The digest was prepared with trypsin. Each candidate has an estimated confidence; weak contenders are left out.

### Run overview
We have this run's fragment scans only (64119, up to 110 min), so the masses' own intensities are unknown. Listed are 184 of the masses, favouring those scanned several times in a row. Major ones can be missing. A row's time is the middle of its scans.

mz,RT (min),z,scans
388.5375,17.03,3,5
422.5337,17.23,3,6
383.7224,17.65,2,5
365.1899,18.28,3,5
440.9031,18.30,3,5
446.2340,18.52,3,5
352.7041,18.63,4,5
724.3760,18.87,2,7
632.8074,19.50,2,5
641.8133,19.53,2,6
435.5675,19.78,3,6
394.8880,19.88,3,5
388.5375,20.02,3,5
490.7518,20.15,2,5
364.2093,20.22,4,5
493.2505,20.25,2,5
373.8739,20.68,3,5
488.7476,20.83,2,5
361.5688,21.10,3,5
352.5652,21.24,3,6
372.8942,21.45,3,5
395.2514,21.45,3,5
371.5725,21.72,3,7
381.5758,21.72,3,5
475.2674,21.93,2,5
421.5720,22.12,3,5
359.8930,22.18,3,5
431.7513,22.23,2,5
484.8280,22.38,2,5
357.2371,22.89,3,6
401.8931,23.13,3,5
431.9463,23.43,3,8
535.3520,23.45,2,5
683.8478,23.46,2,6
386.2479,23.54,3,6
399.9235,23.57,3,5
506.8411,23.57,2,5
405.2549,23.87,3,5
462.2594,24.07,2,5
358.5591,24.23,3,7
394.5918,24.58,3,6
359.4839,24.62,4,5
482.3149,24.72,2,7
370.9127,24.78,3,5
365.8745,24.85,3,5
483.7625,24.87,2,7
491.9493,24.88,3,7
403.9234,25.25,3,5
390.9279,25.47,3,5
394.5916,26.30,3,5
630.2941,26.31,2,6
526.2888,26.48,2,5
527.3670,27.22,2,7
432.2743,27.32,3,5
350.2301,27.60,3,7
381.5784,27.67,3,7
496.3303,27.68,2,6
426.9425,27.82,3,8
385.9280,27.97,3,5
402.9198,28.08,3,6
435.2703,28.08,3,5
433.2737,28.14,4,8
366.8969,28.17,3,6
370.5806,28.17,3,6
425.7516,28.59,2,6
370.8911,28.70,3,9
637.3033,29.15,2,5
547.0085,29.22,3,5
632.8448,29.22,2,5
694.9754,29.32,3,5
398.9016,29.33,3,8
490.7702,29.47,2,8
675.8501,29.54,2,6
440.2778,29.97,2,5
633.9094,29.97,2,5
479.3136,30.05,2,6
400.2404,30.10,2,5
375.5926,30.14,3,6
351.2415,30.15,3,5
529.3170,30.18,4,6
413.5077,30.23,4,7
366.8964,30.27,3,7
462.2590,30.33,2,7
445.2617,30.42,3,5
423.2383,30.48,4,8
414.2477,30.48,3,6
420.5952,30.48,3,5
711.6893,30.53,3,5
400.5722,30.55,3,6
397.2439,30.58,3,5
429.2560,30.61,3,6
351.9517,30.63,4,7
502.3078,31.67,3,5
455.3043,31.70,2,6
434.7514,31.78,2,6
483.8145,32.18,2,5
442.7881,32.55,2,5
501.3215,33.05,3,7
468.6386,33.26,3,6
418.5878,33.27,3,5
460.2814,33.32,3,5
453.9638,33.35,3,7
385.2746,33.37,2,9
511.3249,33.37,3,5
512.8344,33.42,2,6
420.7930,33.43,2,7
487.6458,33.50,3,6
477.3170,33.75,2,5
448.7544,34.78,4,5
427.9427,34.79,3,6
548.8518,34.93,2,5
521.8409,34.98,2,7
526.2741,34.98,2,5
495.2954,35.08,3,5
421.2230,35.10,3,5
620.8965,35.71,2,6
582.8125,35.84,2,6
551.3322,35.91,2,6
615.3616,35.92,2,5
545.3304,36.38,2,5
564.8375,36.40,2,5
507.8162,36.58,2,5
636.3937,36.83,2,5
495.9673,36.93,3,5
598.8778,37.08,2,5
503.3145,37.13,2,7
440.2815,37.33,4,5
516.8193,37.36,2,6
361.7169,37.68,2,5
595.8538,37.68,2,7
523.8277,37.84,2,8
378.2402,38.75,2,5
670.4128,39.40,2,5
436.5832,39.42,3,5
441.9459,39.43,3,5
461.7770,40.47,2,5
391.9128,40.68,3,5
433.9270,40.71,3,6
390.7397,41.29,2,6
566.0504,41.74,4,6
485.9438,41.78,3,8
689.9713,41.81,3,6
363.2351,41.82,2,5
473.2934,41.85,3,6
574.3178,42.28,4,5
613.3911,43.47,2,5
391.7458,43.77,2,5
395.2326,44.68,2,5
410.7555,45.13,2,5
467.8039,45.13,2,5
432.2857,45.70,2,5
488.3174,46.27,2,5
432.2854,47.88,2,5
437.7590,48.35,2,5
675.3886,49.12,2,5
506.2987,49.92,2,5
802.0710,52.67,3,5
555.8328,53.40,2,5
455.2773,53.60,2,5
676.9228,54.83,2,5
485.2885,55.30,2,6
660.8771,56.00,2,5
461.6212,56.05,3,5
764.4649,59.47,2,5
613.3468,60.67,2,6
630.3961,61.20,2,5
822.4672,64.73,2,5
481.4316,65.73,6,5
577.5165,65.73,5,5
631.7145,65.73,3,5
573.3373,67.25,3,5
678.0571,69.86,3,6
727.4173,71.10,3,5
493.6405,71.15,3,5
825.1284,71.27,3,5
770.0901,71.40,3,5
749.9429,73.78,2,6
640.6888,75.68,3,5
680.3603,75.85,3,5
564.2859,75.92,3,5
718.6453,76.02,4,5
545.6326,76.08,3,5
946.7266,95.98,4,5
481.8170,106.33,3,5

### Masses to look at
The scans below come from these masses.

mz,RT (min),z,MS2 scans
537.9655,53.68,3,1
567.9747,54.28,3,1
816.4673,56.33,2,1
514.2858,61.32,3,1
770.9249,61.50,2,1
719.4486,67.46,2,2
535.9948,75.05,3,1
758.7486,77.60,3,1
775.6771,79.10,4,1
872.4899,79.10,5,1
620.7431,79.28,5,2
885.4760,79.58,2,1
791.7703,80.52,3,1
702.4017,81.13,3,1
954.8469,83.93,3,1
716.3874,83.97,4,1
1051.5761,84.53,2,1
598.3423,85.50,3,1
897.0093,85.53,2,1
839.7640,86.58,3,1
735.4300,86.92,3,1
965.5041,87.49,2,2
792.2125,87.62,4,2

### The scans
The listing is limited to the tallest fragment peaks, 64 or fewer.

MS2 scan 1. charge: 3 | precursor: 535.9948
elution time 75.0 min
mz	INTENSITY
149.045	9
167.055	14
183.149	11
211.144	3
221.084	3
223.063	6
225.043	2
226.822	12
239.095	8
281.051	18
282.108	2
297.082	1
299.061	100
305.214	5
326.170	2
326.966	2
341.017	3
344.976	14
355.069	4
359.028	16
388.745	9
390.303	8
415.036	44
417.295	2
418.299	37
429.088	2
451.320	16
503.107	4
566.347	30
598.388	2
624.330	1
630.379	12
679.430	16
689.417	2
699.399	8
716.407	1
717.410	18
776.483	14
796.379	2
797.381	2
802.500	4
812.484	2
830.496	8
Possible sequences:
* [TMTpro]-IPDSLPLDK[TMTpro] (secure, 99%)
Peak assignments: b1 (418.30), y2 (566.35), b4 (717.41), y1 (451.32), y3 (679.43), y4 (776.48), b3 (630.38), y4++ (388.75), b5 (830.50), a1 (390.30), b4-H2O (699.40), tag ion (305.21), a5 (802.50), int PLD (326.17), a4 (689.42), b5-H2O (812.48)

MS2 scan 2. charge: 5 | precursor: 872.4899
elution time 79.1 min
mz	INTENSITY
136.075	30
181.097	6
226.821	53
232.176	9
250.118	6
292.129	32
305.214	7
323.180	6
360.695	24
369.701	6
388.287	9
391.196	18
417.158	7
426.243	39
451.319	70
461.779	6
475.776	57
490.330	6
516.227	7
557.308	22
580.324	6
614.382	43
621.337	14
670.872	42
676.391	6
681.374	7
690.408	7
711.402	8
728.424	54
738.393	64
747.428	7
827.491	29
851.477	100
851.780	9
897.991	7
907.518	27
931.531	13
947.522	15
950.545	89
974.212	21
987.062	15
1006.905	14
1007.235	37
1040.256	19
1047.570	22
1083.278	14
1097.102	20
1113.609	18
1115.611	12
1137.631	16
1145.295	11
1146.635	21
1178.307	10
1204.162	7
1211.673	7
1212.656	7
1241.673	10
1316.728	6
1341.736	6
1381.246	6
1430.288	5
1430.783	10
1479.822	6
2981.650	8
Possible sequences:
* [TMTpro]-TSSTGLVYQVVEAGK[TMTpro]GEAPK[TMTpro]DSDTVVVNYK[TMTpro] (probable, 90%)
Peak assignments: b6 (851.48), b7 (950.55), y1 (451.32), b5 (738.39), y3 (728.42), y2 (614.38), y20+++ iso1 (1007.24), int YQ (292.13), imm(Y) (136.08), y4 (827.49), b8 (1113.61), int VYQ (391.20), y12++ (987.06), y20+++ (1006.91), y15++ (1115.61), b9 (1241.67), y3-NH3 (711.40), tag ion (305.21), int EAGK[TMTpro] (690.41), b4 (681.37), b3 (580.32), int GK[TMTpro]GE (676.39), int GK[TMTpro] (490.33)

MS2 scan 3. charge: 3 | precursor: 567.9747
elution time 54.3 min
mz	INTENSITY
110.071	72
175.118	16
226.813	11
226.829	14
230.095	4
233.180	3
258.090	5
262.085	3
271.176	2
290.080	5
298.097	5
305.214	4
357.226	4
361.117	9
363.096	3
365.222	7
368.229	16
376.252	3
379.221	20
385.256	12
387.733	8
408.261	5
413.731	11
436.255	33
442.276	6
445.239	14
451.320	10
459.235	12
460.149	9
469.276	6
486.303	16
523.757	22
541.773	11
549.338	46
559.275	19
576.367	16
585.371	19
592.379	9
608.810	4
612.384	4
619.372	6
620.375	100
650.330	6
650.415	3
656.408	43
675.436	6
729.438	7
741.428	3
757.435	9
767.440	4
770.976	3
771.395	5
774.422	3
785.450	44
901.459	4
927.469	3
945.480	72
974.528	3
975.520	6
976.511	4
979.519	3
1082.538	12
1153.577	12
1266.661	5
Possible sequences:
* [TMTpro]-MLAHC[Carbamidomethyl]EAVTPIR (secure, 99%)
Peak assignments: b3 (620.38), y8 (945.48), imm(H) (110.07), b2 (549.34), y7 (785.45), y6 (656.41), b1 (436.26), b6++ (523.76), b4++ (379.22), b7++ (559.28), y5 (585.37), y1 (175.12), y3-NH3 (368.23), y4 (486.30), b5++ (459.24), y9 (1082.54), y3 (385.26), y10 (1153.58), y9++ (541.77), b4 (757.44), a3 (592.38), int C[Carbamidomethyl]EA (361.12), a4 (729.44), y4-NH3 (469.28), b9-H2O++ (650.33), y11 (1266.66), int C[Carbamidomethyl]E (290.08), int HC[Carbamidomethyl] (298.10), a1 (408.26), y7-H2O (767.44), tag ion (305.21), b8++ (608.81), y8-H2O (927.47), int C[Carbamidomethyl]E-CO (262.09), y2-NH3 (271.18)

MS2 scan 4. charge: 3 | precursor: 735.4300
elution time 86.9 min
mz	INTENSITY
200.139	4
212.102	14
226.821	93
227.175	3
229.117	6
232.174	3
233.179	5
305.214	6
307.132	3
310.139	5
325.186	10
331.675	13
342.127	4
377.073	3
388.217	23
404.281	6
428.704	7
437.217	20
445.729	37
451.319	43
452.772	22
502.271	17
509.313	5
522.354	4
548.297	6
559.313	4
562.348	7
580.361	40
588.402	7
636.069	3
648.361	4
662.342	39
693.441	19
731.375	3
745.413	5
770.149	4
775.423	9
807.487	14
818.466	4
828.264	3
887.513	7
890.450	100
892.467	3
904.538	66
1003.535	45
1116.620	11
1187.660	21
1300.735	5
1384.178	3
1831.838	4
Possible sequences:
* [TMTpro]-ENNLDLLALPNLEK[TMTpro] (secure, 99%)
Peak assignments: b5 (890.45), y5 (904.54), b6 (1003.54), y1 (451.32), y2 (580.36), b3 (662.34), y5++ (452.77), b8 (1187.66), y3 (693.44), y4 (807.49), int PN (212.10), b7 (1116.62), int LPN (325.19), b4 (775.42), y5-NH3 (887.51), y2-H2O (562.35), b2 (548.30), tag ion (305.21), int LD (229.12), y6++ (509.31), b9 (1300.74), int LL (227.18)

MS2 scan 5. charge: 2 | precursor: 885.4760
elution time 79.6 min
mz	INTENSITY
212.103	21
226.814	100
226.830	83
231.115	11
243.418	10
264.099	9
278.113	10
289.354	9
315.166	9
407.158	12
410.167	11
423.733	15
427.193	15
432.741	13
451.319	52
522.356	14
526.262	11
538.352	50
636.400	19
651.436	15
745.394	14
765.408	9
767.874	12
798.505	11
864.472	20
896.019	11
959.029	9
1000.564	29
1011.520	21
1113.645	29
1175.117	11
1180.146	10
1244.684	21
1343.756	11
Possible sequences: no confident match

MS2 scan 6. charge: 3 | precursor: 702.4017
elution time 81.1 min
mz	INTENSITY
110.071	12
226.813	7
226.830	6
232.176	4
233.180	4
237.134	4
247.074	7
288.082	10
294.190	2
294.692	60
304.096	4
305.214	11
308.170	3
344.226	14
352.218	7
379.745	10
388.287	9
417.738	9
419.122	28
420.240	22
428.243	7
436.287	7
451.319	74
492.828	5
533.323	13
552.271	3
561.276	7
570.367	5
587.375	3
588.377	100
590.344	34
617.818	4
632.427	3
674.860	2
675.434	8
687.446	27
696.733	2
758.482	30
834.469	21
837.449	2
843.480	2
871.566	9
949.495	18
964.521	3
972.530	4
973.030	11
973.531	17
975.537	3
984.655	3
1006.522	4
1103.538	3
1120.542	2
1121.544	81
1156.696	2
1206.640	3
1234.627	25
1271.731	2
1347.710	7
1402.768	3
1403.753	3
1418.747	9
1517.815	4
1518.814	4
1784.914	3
Possible sequences:
* [TMTpro]-DIGIMDGDLLAVHK[TMTpro] (secure, 99%)
Peak assignments: y2 (588.38), b8 (1121.54), y1 (451.32), y2++ (294.69), b3 (590.34), y4 (758.48), int MDGD (419.12), y3 (687.45), b9 (1234.63), b1 (420.24), b5 (834.47), b6 (949.50), y3++ (344.23), b2 (533.32), imm(H) (110.07), tag ion (305.21), y4++ (379.75), int DGD (288.08), y5 (871.57), b11 (1418.75), int MD (247.07), b10 (1347.71), y5++ (436.29), y6++ (492.83), y2-H2O (570.37), b12 iso1 (1518.81), b12 (1517.82), int MDG (304.10), b7 (1006.52), int VH (237.13), a9 (1206.64), y10 (1402.77), b8-H2O (1103.54), y6 (984.66), int AVH (308.17), y8 (1156.70), y9 (1271.73), y13++ (843.48)

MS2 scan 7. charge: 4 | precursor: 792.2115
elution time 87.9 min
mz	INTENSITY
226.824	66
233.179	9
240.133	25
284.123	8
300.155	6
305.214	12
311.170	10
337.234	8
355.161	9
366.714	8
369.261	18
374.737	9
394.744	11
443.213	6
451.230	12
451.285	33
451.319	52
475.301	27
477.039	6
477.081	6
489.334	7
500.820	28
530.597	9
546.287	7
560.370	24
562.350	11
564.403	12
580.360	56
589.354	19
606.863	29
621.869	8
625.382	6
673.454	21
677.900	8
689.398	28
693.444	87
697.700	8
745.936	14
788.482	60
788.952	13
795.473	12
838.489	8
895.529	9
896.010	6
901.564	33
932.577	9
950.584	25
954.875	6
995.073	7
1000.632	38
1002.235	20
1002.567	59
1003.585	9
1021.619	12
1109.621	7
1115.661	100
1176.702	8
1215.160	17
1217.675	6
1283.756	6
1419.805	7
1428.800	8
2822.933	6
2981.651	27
Possible sequences:
* [TMTpro]-K[TMTpro]PDLDAQ[Deamidated]LVAESIAQQLEK[TMTpro]R (probable, 85%)
Peak assignments: b5-H2O++ (580.36), b7++ (689.40), b3++ (475.30), b5++ (589.35), b1++ (369.26), y19++ (1215.16), b8++ (745.94), y11++ (788.95), tag ion (305.21), b9++ (795.47), b11++ (895.53), b3-NH3 (932.58), y12++ (838.49), y7 (1176.70), y15++ (995.07)

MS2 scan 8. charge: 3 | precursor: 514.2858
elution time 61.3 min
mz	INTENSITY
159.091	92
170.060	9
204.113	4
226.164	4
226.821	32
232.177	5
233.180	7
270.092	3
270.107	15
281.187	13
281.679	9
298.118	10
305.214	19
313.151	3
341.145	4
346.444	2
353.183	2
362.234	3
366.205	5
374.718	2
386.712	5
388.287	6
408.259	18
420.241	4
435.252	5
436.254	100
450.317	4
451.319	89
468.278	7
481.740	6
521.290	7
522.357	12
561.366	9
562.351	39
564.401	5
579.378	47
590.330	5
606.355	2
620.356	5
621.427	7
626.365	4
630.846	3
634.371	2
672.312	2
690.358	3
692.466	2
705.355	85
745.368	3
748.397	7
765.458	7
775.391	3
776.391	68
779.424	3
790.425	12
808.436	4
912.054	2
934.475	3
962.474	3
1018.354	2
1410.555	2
Possible sequences:
* [TMTpro]-MPGDAWQK[TMTpro] (secure, 99%)
Peak assignments: b1 (436.25), imm(W) (159.09), y1 (451.32), b4 (705.36), b5 (776.39), y2 (579.38), y2-NH3 (562.35), tag ion (305.21), a1 (408.26), int PGD (270.11), y2-NH3++ (281.68), y2-H2O (561.37), y3 (765.46), a5 (748.40), b3 (590.33), y1++ (226.16), int PGDA (341.15), b6 (962.47), a6 (934.48), y3-NH3++ (374.72)

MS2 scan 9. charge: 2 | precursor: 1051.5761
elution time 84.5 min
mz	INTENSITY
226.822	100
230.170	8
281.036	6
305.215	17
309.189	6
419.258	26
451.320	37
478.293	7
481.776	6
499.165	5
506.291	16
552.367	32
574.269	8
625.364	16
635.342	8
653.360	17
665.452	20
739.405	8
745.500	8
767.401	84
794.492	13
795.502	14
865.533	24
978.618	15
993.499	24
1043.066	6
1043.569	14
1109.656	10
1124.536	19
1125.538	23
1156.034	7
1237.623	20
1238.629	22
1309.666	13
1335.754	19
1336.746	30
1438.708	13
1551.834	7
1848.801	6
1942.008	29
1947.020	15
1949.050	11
Possible sequences:
* [TMTpro]-NSFNPEMIAELTK[TMTpro] (secure, 99%)
Peak assignments: b4 (767.40), y1 (451.32), y2 (552.37), y9 iso1 (1336.75), b1 (419.26), b6 (993.50), y5 (865.53), b7 iso1 (1125.54), b8 iso1 (1238.63), b8 (1237.62), y3 (665.45), y9 (1335.75), b7 (1124.54), tag ion (305.22), b3 (653.36), a3 (625.36), b2 (506.29), y6 (978.62), precursor-NH3++ iso1 (1043.57), y4 (794.49), y7 (1109.66), a4 (739.41), b3-H2O (635.34), a2 (478.29), precursor-NH3++ (1043.07)

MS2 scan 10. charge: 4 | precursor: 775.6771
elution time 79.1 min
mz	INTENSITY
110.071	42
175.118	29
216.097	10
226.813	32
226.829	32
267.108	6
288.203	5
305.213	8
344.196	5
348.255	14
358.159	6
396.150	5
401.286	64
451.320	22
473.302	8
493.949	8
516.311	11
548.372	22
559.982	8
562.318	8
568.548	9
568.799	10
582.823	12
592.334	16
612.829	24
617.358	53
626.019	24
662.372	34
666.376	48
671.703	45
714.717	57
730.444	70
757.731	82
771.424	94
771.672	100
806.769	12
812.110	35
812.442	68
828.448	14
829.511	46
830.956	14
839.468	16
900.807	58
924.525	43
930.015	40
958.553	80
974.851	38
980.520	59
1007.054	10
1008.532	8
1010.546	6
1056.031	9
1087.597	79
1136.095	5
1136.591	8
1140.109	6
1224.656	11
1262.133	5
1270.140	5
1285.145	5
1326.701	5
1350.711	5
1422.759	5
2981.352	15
Possible sequences:
* [TMTpro]-FVDRGERPFVLGPTHEEVITDLIR (secure, 99%)
Peak assignments: precursor-NH3++++ iso1 (771.67), precursor-NH3++++ (771.42), b17+++ (757.73), y8 (958.55), y9 (1087.60), y6 (730.44), y21+++ iso1 (812.44), y3 (401.29), b16+++ (714.72), y5 (617.36), b3 (666.38), y7 (829.51), b15+++ (671.70), imm(H) (110.07), b14-NH3++ (930.02), y21+++ (812.11), y1 (175.12), y10++ (612.83), b14+++ (626.02), b13+++ (592.33), b12++ (839.47), b19+++ (828.45), b12-NH3++ (830.96), b7++ (582.82), y10 (1224.66), y4 (516.31), b15++ (1007.05), tag ion (305.21), b6 (1008.53), b12+++ (559.98), b17++ iso1 (1136.59), int HE (267.11), int EEV (358.16), int HEE (396.15), y2 (288.20), int PFV (344.20), y12 (1422.76), b17++ (1136.10)

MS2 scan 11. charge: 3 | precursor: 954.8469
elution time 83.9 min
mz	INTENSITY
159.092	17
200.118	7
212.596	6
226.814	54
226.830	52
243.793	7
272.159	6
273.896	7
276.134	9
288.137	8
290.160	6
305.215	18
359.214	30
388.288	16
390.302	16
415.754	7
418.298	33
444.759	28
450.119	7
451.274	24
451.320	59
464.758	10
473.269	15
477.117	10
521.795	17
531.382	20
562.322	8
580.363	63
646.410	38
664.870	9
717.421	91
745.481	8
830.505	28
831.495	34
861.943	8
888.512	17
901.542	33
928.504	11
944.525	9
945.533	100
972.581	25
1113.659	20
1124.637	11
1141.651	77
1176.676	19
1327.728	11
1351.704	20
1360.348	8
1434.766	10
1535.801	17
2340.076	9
Possible sequences:
* [TMTpro]-LIDANGGPVWTEEGFAALHEK[TMTpro] (secure, 99%)
Peak assignments: b7 (945.53), y3 (717.42), b9 (1141.65), y2 (580.36), y1 (451.32), b3 (646.41), b5 (831.50), b1 (418.30), y5 (901.54), y3++ (359.21), y4 (830.51), y6 (972.58), y5++ (451.27), b2 (531.38), a9 (1113.66), y8 (1176.68), tag ion (305.22), y11 (1535.80), imm(W) (159.09), b6 (888.51), a1 (390.30), b10 (1327.73), b7-NH3 (928.50), y10 (1434.77), int GFA (276.13), y4++ (415.75)

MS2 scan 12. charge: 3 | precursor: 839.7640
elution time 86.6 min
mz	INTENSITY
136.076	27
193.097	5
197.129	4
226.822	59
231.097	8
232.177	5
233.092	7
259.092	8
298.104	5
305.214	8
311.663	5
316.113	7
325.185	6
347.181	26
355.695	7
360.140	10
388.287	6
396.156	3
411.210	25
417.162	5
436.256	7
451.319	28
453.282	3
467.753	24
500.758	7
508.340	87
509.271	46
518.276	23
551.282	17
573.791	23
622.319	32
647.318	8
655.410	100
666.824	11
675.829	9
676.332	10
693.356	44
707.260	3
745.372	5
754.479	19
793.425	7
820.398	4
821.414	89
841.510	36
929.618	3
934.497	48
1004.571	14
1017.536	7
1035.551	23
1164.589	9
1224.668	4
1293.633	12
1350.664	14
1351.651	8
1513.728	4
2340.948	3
Possible sequences:
* [TMTpro]-MDAAQLTEEGYYSVFGK[TMTpro] (secure, 99%)
Peak assignments: y3 (655.41), b5 (821.41), y2 (508.34), b6 (934.50), b4 (693.36), y5 (841.51), b3 (622.32), y1 (451.32), imm(Y) (136.08), b7 (1035.55), y4 (754.48), b2 (551.28), y6 (1004.57), b10 (1350.66), b9 (1293.63), int TEE (360.14), b8 (1164.59), int TE (231.10), tag ion (305.21), int EE (259.09), b7-H2O (1017.54), b1 (436.26), int EEG (316.11), a5 (793.43), int TEEG (417.16), int EEG-H2O (298.10), y8 (1224.67), b11 (1513.73)

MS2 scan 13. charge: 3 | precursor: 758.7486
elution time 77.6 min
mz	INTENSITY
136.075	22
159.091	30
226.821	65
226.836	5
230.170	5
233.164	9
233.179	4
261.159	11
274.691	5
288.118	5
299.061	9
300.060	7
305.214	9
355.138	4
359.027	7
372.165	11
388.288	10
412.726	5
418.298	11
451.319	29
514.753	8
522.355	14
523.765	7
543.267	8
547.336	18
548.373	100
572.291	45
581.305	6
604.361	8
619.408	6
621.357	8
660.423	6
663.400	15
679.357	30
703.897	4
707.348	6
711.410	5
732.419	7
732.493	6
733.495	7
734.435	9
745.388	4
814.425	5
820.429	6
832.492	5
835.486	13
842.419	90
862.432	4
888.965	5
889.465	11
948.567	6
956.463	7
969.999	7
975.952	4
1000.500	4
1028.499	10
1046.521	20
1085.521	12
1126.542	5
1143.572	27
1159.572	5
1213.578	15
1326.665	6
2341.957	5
Possible sequences:
* [TMTpro]-GTSEYWGQIITADPK[TMTpro] (secure, 99%)
Peak assignments: y2 (548.37), b5 (842.42), imm(W) (159.09), b4 (679.36), y1 (451.32), imm(Y) (136.08), y3 (663.40), b8 (1213.58), y5 (835.49), b7 (1085.52), int WGQ (372.17), b6 (1028.50), tag ion (305.21), y4 (734.44), y6 (948.57), b9 (1326.67), a5 (814.43), y2++ (274.69), int TAD (288.12), a6 (1000.50)

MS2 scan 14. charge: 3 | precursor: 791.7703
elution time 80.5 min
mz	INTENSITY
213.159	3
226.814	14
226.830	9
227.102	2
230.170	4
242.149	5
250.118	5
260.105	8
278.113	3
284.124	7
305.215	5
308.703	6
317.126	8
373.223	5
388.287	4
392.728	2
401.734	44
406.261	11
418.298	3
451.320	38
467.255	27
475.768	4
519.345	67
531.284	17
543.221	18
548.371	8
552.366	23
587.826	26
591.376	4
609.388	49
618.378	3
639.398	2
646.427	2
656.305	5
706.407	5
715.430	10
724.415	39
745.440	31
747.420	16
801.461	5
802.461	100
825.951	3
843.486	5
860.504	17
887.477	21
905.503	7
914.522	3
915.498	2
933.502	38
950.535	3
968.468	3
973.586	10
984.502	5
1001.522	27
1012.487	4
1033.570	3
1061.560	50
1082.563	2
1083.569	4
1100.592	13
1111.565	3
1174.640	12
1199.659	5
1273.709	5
Possible sequences:
* [TMTpro]-TLPEGMQIVVNYDGTK[TMTpro] (secure, 99%)
Peak assignments: b5 (802.46), b2 (519.35), b7 (1061.56), y3 (609.39), y4 (724.42), y1 (451.32), b6 (933.50), b4 (745.44), y6 (1001.52), y2 (552.37), y5 (887.48), int PEGMQ (543.22), y7 (1100.59), b8 (1174.64), b1 (406.26), int GMQ (317.13), int MQ (260.11), a6 (905.50), int PEG (284.12), y6-NH3 (984.50), tag ion (305.22), int PEGMQI (656.31), b9 (1273.71), int QI (242.15), y4-H2O (706.41), y8 (1199.66), int NY-CO (250.12), y3-H2O (591.38), y7-NH3 (1083.57), a7 (1033.57), int NY (278.11), int IV (213.16), int PE (227.10), b6-H2O (915.50)

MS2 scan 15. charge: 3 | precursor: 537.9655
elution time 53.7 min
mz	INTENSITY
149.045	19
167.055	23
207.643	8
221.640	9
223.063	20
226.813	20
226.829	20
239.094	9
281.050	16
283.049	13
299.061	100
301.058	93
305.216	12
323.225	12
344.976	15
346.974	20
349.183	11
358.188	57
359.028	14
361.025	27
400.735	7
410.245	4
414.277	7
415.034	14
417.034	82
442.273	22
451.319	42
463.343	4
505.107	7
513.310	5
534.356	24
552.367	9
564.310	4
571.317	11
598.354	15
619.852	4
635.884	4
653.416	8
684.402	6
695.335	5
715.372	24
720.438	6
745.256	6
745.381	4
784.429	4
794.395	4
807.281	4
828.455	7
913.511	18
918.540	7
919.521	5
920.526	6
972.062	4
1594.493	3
Possible sequences:
* [TMTpro]-HASDLWM[Oxidation]K[TMTpro] (secure, 99%)
Peak assignments: b4++ (358.19), y1 (451.32), y2-CH4SO (534.36), b4 (715.37), b1 (442.27), y2 (598.35), tag ion (305.22), b4-H2O++ (349.18), b1++ (221.64), a1 (414.28), b5 (828.46), y3-CH4SO (720.44), b2 (513.31), y3 (784.43)

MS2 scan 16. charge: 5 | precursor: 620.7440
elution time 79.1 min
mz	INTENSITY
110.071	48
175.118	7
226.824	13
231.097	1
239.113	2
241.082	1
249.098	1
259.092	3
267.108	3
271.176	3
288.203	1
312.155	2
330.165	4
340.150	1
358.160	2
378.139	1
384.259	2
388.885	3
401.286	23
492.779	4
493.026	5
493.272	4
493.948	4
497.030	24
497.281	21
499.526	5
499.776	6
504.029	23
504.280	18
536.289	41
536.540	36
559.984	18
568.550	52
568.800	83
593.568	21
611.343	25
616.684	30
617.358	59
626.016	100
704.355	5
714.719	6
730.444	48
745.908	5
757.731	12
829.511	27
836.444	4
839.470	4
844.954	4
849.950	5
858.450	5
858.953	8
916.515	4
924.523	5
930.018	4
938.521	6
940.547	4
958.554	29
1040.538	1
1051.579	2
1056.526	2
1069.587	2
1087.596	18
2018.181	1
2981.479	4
The same neutral mass as scan 10, in a different charge state and at about the same time. Recurring here: that scan's y1, y2, y3, y5, y6, y7, y8 and y9.
Possible sequences:
* [TMTpro]-FVDRGERPFVLGPTHEEVITDLIR (probable, 90%)
Peak assignments: b14+++ (626.02), y5 (617.36), imm(H) (110.07), y6 (730.44), y8 (958.55), y7 (829.51), y3 (401.29), b12+++ (559.98), y9 (1087.60), b17+++ (757.73), y1 (175.12), b14++ (938.52), b16+++ (714.72), b10-NH3++ (745.91), b12++ (839.47), int ITD (330.17), y8-H2O (940.55), int EE (259.09), b7+++ (388.89), y2-NH3 (271.18), int HE (267.11), int ITD-H2O (312.16), int TH (239.11), y9-H2O (1069.59), int EEV (358.16), y3-NH3 (384.26), y2 (288.20), int HE-H2O (249.10), int EE-CO (231.10), int EEV-H2O (340.15), int EE-H2O (241.08)

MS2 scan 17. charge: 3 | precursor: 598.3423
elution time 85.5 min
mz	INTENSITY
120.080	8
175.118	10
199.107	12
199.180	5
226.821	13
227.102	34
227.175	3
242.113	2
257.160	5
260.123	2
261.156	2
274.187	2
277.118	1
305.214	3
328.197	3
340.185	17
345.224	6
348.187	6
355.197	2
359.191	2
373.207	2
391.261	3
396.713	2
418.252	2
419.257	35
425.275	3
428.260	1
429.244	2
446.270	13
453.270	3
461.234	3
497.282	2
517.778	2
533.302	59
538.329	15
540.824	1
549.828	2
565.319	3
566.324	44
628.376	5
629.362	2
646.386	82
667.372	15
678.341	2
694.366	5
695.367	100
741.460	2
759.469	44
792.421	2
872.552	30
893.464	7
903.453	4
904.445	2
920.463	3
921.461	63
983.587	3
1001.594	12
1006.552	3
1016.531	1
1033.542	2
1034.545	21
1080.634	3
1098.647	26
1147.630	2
Possible sequences:
* [TMTpro]-NFEPELILSTAVR (secure, 99%)
Peak assignments: b3 (695.37), y6 (646.39), b5 (921.46), y5 (533.30), y7 (759.47), b2 (566.32), b1 (419.26), int EP (227.10), y8 (872.55), y10 (1098.65), b6 (1034.55), int PEL (340.19), a3 (667.37), a2 (538.33), y4 (446.27), y9 (1001.59), int EP-CO (199.11), y1 (175.12), imm(F) (120.08), a5 (893.46), y3 (345.22), y2-NH3 (257.16), int LI-CO (199.18), y6-H2O (628.38), b5-H2O (903.45), y9-H2O (983.59), tag ion (305.21), int LI (227.18), y3-NH3 (328.20), a6 (1006.55), a1 (391.26), y10-H2O (1080.63), int PELI (453.27), y2 (274.19), y7-H2O (741.46), int STA-H2O (242.11), int LSTA (373.21), b4 (792.42), y4-NH3 (429.24), int STAV (359.19), y6-NH3 (629.36), b3-NH3 (678.34), y10++ (549.83), b7 (1147.63), int STA (260.12), y10-H2O++ (540.82), y4-H2O (428.26), int FE (277.12), b6-H2O (1016.53)

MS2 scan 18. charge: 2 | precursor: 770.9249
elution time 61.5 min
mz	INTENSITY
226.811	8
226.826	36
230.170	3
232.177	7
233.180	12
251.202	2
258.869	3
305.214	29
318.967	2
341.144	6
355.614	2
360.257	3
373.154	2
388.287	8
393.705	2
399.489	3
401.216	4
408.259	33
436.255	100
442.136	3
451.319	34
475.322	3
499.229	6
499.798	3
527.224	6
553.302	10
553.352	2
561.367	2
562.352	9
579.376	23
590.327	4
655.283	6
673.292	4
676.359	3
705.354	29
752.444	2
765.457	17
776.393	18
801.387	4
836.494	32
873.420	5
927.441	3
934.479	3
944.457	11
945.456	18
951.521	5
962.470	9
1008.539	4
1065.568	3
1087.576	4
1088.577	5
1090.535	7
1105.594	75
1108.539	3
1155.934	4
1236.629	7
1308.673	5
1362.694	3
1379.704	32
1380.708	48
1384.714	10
Same neutral mass as scan 8, at another charge and at about the same time. Shared peaks include that scan's b1, b3, b4, b5, b6, y1, y2 and y3.
Possible sequences:
* [TMTpro]-MPGDAWQK[TMTpro] (secure, 99%)
Peak assignments: b1 (436.26), y7 (1105.59), y1 (451.32), a1 (408.26), y4 (836.49), b4 (705.35), tag ion (305.21), y2 (579.38), b5 (776.39), y3 (765.46), b6-H2O (944.46), y7++ (553.30), b6 (962.47), y2-NH3 (562.35), b7 (1090.54), int PGDAWQ (655.28), int PGDAW (527.22), int PGDA (341.14), y7-NH3 (1088.58), y5 (951.52), b3 (590.33), y6 (1008.54), y7-H2O (1087.58), a6 (934.48), y2-H2O (561.37)

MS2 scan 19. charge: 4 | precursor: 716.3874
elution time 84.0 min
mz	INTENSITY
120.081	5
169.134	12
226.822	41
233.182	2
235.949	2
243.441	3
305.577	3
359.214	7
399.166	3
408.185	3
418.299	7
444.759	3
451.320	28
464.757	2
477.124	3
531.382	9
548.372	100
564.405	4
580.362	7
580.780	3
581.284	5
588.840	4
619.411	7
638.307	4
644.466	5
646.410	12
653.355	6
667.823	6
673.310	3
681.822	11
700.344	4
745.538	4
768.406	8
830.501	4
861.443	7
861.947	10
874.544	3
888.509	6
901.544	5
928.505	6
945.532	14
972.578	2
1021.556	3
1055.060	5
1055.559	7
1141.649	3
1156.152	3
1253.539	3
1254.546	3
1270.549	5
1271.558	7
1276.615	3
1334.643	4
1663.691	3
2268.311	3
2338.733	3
Same neutral mass as scan 11, in a different charge state and at about the same time. Shared peaks include that scan's b7, b9, y1, y2, y3++, y4, y5 and y6.
Possible sequences:
* [TMTpro]-LIDANGGPVWTEEGFAALHEK[TMTpro] (secure, 99%)
Peak assignments: y1 (451.32), b7 (945.53), b3 (646.41), y12++ iso1 (861.95), b2 (531.38), y11++ (768.41), y2 (580.36), y12++ (861.44), b1 (418.30), y3++ (359.21), b6 (888.51), b7-NH3 (928.51), y9++ (653.36), imm(F) (120.08), y5 (901.54), y8++ (588.84), y4 (830.50), b9 (1141.65), y6 (972.58)

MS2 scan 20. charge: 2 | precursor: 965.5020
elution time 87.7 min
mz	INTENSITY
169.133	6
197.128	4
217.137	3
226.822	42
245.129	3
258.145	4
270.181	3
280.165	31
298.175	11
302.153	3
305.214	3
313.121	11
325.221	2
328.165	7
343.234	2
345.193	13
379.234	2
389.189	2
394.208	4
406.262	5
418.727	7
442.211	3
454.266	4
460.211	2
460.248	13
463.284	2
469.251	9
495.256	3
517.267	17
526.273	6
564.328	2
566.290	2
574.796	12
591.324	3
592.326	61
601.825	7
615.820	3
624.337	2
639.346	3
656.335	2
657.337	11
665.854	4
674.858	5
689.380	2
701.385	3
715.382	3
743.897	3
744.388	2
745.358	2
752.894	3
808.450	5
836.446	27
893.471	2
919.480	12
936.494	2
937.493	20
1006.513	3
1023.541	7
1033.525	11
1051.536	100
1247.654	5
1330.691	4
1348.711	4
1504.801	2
Possible sequences:
* [TMTpro]-TGEPFTNPVTVGIMY (secure, 99%)
Peak assignments: b7 (1051.54), b3 (592.33), int PVT-H2O (280.17), b5 (836.45), b6 (937.49), b6-H2O (919.48), int PVT (298.18), y2 (313.12), b7-H2O (1033.53), a7 (1023.54), int PV-CO (169.13), b1 (406.26), a5 (808.45), b9 (1247.65), int TVG (258.15), int PVTVG (454.27), int PV (197.13), b10 (1348.71), b10-H2O (1330.69), tag ion (305.21), int PF (245.13), int GIM (302.15), int VGI (270.18), a3 (564.33), b12 (1504.80), b4 (689.38), b2 (463.28), int PFTNPV (656.34)

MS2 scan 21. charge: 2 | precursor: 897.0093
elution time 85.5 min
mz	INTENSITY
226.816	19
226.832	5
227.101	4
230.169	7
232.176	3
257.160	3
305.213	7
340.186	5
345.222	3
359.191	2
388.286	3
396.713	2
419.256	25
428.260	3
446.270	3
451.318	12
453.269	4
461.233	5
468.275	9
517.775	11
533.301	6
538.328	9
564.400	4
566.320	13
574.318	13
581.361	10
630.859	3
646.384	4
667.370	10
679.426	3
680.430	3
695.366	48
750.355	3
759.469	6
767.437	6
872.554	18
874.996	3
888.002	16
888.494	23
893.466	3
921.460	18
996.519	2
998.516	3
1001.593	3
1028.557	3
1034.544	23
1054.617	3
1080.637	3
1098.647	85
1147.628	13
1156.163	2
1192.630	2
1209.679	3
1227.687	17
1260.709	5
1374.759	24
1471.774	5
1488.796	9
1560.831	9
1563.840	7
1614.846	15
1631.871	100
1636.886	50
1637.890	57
The same neutral mass as scan 17, in a different charge state and at about the same time. Shared peaks include scan 17's y3, y4, y5, y6, y7, y8, y9 and y10.
Possible sequences:
* [TMTpro]-NFEPELILSTAVR (secure, 99%)
Peak assignments: y10 (1098.65), b3 (695.37), b1 (419.26), y12 (1374.76), b6 (1034.54), precursor-NH3++ (888.49), y8 (872.55), b5 (921.46), y11 (1227.69), precursor-H2O++ (888.00), b7 (1147.63), b2 (566.32), a3 (667.37), a2 (538.33), tag ion (305.21), y5 (533.30), y7 (759.47), int PEL (340.19), b8 (1260.71), y6 (646.38), int EP (227.10), int PELI (453.27), y3 (345.22), y11-H2O (1209.68), y2-NH3 (257.16), a5 (893.47), y4-H2O (428.26), y4 (446.27), y10-H2O (1080.64), y9 (1001.59), int STAV (359.19)

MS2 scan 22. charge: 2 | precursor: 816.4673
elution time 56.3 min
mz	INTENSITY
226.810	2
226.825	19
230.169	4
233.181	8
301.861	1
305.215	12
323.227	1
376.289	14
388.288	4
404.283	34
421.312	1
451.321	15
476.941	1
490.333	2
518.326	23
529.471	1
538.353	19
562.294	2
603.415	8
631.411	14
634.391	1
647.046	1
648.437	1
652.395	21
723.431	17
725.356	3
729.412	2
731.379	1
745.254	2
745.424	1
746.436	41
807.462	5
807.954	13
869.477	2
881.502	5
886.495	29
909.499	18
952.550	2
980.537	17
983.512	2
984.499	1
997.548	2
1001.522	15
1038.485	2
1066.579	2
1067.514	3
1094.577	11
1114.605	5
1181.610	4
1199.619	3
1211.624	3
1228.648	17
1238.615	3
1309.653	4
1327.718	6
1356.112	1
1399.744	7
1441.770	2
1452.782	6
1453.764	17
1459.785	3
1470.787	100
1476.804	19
Possible sequences:
* [TMTpro]-VNIDYANSK[TMTpro] (secure, 99%)
Peak assignments: b4 (746.44), b1 (404.28), y5 (886.50), b2 (518.33), y3 (652.40), y2 (538.35), b5 (909.50), y8 (1228.65), y4 (723.43), b6 (980.54), y1 (451.32), y6 (1001.52), b3 (631.41), a1 (376.29), precursor-NH3++ (807.95), tag ion (305.22), b7 (1094.58), a3 (603.42), y7 (1114.61), a5 (881.50), precursor-H2O++ (807.46), b8 (1181.61), y8-NH3 (1211.62), y6-H2O (983.51), a7 (1066.58), a2 (490.33), b4-NH3 (729.41), y6-NH3 (984.50)

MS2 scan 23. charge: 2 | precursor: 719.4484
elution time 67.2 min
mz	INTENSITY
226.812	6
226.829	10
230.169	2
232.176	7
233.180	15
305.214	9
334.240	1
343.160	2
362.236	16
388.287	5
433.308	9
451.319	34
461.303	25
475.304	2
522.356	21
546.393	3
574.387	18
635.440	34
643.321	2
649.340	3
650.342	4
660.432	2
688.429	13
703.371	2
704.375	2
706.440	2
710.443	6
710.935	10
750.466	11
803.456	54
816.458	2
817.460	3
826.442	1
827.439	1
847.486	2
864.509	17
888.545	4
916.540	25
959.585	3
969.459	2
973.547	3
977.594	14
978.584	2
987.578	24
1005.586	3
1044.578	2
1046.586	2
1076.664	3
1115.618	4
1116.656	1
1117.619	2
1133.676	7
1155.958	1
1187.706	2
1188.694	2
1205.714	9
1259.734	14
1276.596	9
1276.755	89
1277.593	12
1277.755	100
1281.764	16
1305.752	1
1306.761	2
Possible sequences:
* [TMTpro]-GVLNDLAK[TMTpro] (secure, 98%)
Peak assignments: b5 (803.46), y1 (451.32), y3 (635.44), b2 (461.30), b6 (916.54), b7 (987.58), y2 (522.36), b3 (574.39), y5 (864.51), b1 (362.24), y6 (977.59), b4 (688.43), y4 (750.47), precursor-NH3++ (710.94), tag ion (305.21), a2 (433.31), precursor-H2O++ (710.44), a6 (888.55), y7 (1076.66), y6-H2O (959.59), a3 (546.39), int LND (343.16), a4 (660.43), y5-NH3 (847.49), a1 (334.24)

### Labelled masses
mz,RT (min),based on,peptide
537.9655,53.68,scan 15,[TMTpro]-HASDLWM[Oxidation]K[TMTpro]
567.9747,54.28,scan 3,[TMTpro]-MLAHC[Carbamidomethyl]EAVTPIR
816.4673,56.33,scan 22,[TMTpro]-VNIDYANSK[TMTpro]
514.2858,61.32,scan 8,[TMTpro]-MPGDAWQK[TMTpro]
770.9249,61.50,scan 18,[TMTpro]-MPGDAWQK[TMTpro]
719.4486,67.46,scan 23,[TMTpro]-GVLNDLAK[TMTpro]
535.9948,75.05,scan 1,[TMTpro]-IPDSLPLDK[TMTpro]
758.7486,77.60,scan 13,[TMTpro]-GTSEYWGQIITADPK[TMTpro]
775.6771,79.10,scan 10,[TMTpro]-FVDRGERPFVLGPTHEEVITDLIR
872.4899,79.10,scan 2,[TMTpro]-TSSTGLVYQVVEAGK[TMTpro]GEAPK[TMTpro]DSDTVVVNYK[TMTpro]
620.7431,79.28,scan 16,[TMTpro]-FVDRGERPFVLGPTHEEVITDLIR
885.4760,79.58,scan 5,unassigned
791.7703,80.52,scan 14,[TMTpro]-TLPEGMQIVVNYDGTK[TMTpro]
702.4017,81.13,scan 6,[TMTpro]-DIGIMDGDLLAVHK[TMTpro]
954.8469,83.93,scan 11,[TMTpro]-LIDANGGPVWTEEGFAALHEK[TMTpro]
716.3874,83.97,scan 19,[TMTpro]-LIDANGGPVWTEEGFAALHEK[TMTpro]
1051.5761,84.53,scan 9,[TMTpro]-NSFNPEMIAELTK[TMTpro]
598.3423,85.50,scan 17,[TMTpro]-NFEPELILSTAVR
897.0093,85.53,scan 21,[TMTpro]-NFEPELILSTAVR
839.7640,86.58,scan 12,[TMTpro]-MDAAQLTEEGYYSVFGK[TMTpro]
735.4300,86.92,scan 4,[TMTpro]-ENNLDLLALPNLEK[TMTpro]
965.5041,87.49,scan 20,[TMTpro]-TGEPFTNPVTVGIMY
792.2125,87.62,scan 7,[TMTpro]-K[TMTpro]PDLDAQ[Deamidated]LVAESIAQQLEK[TMTpro]R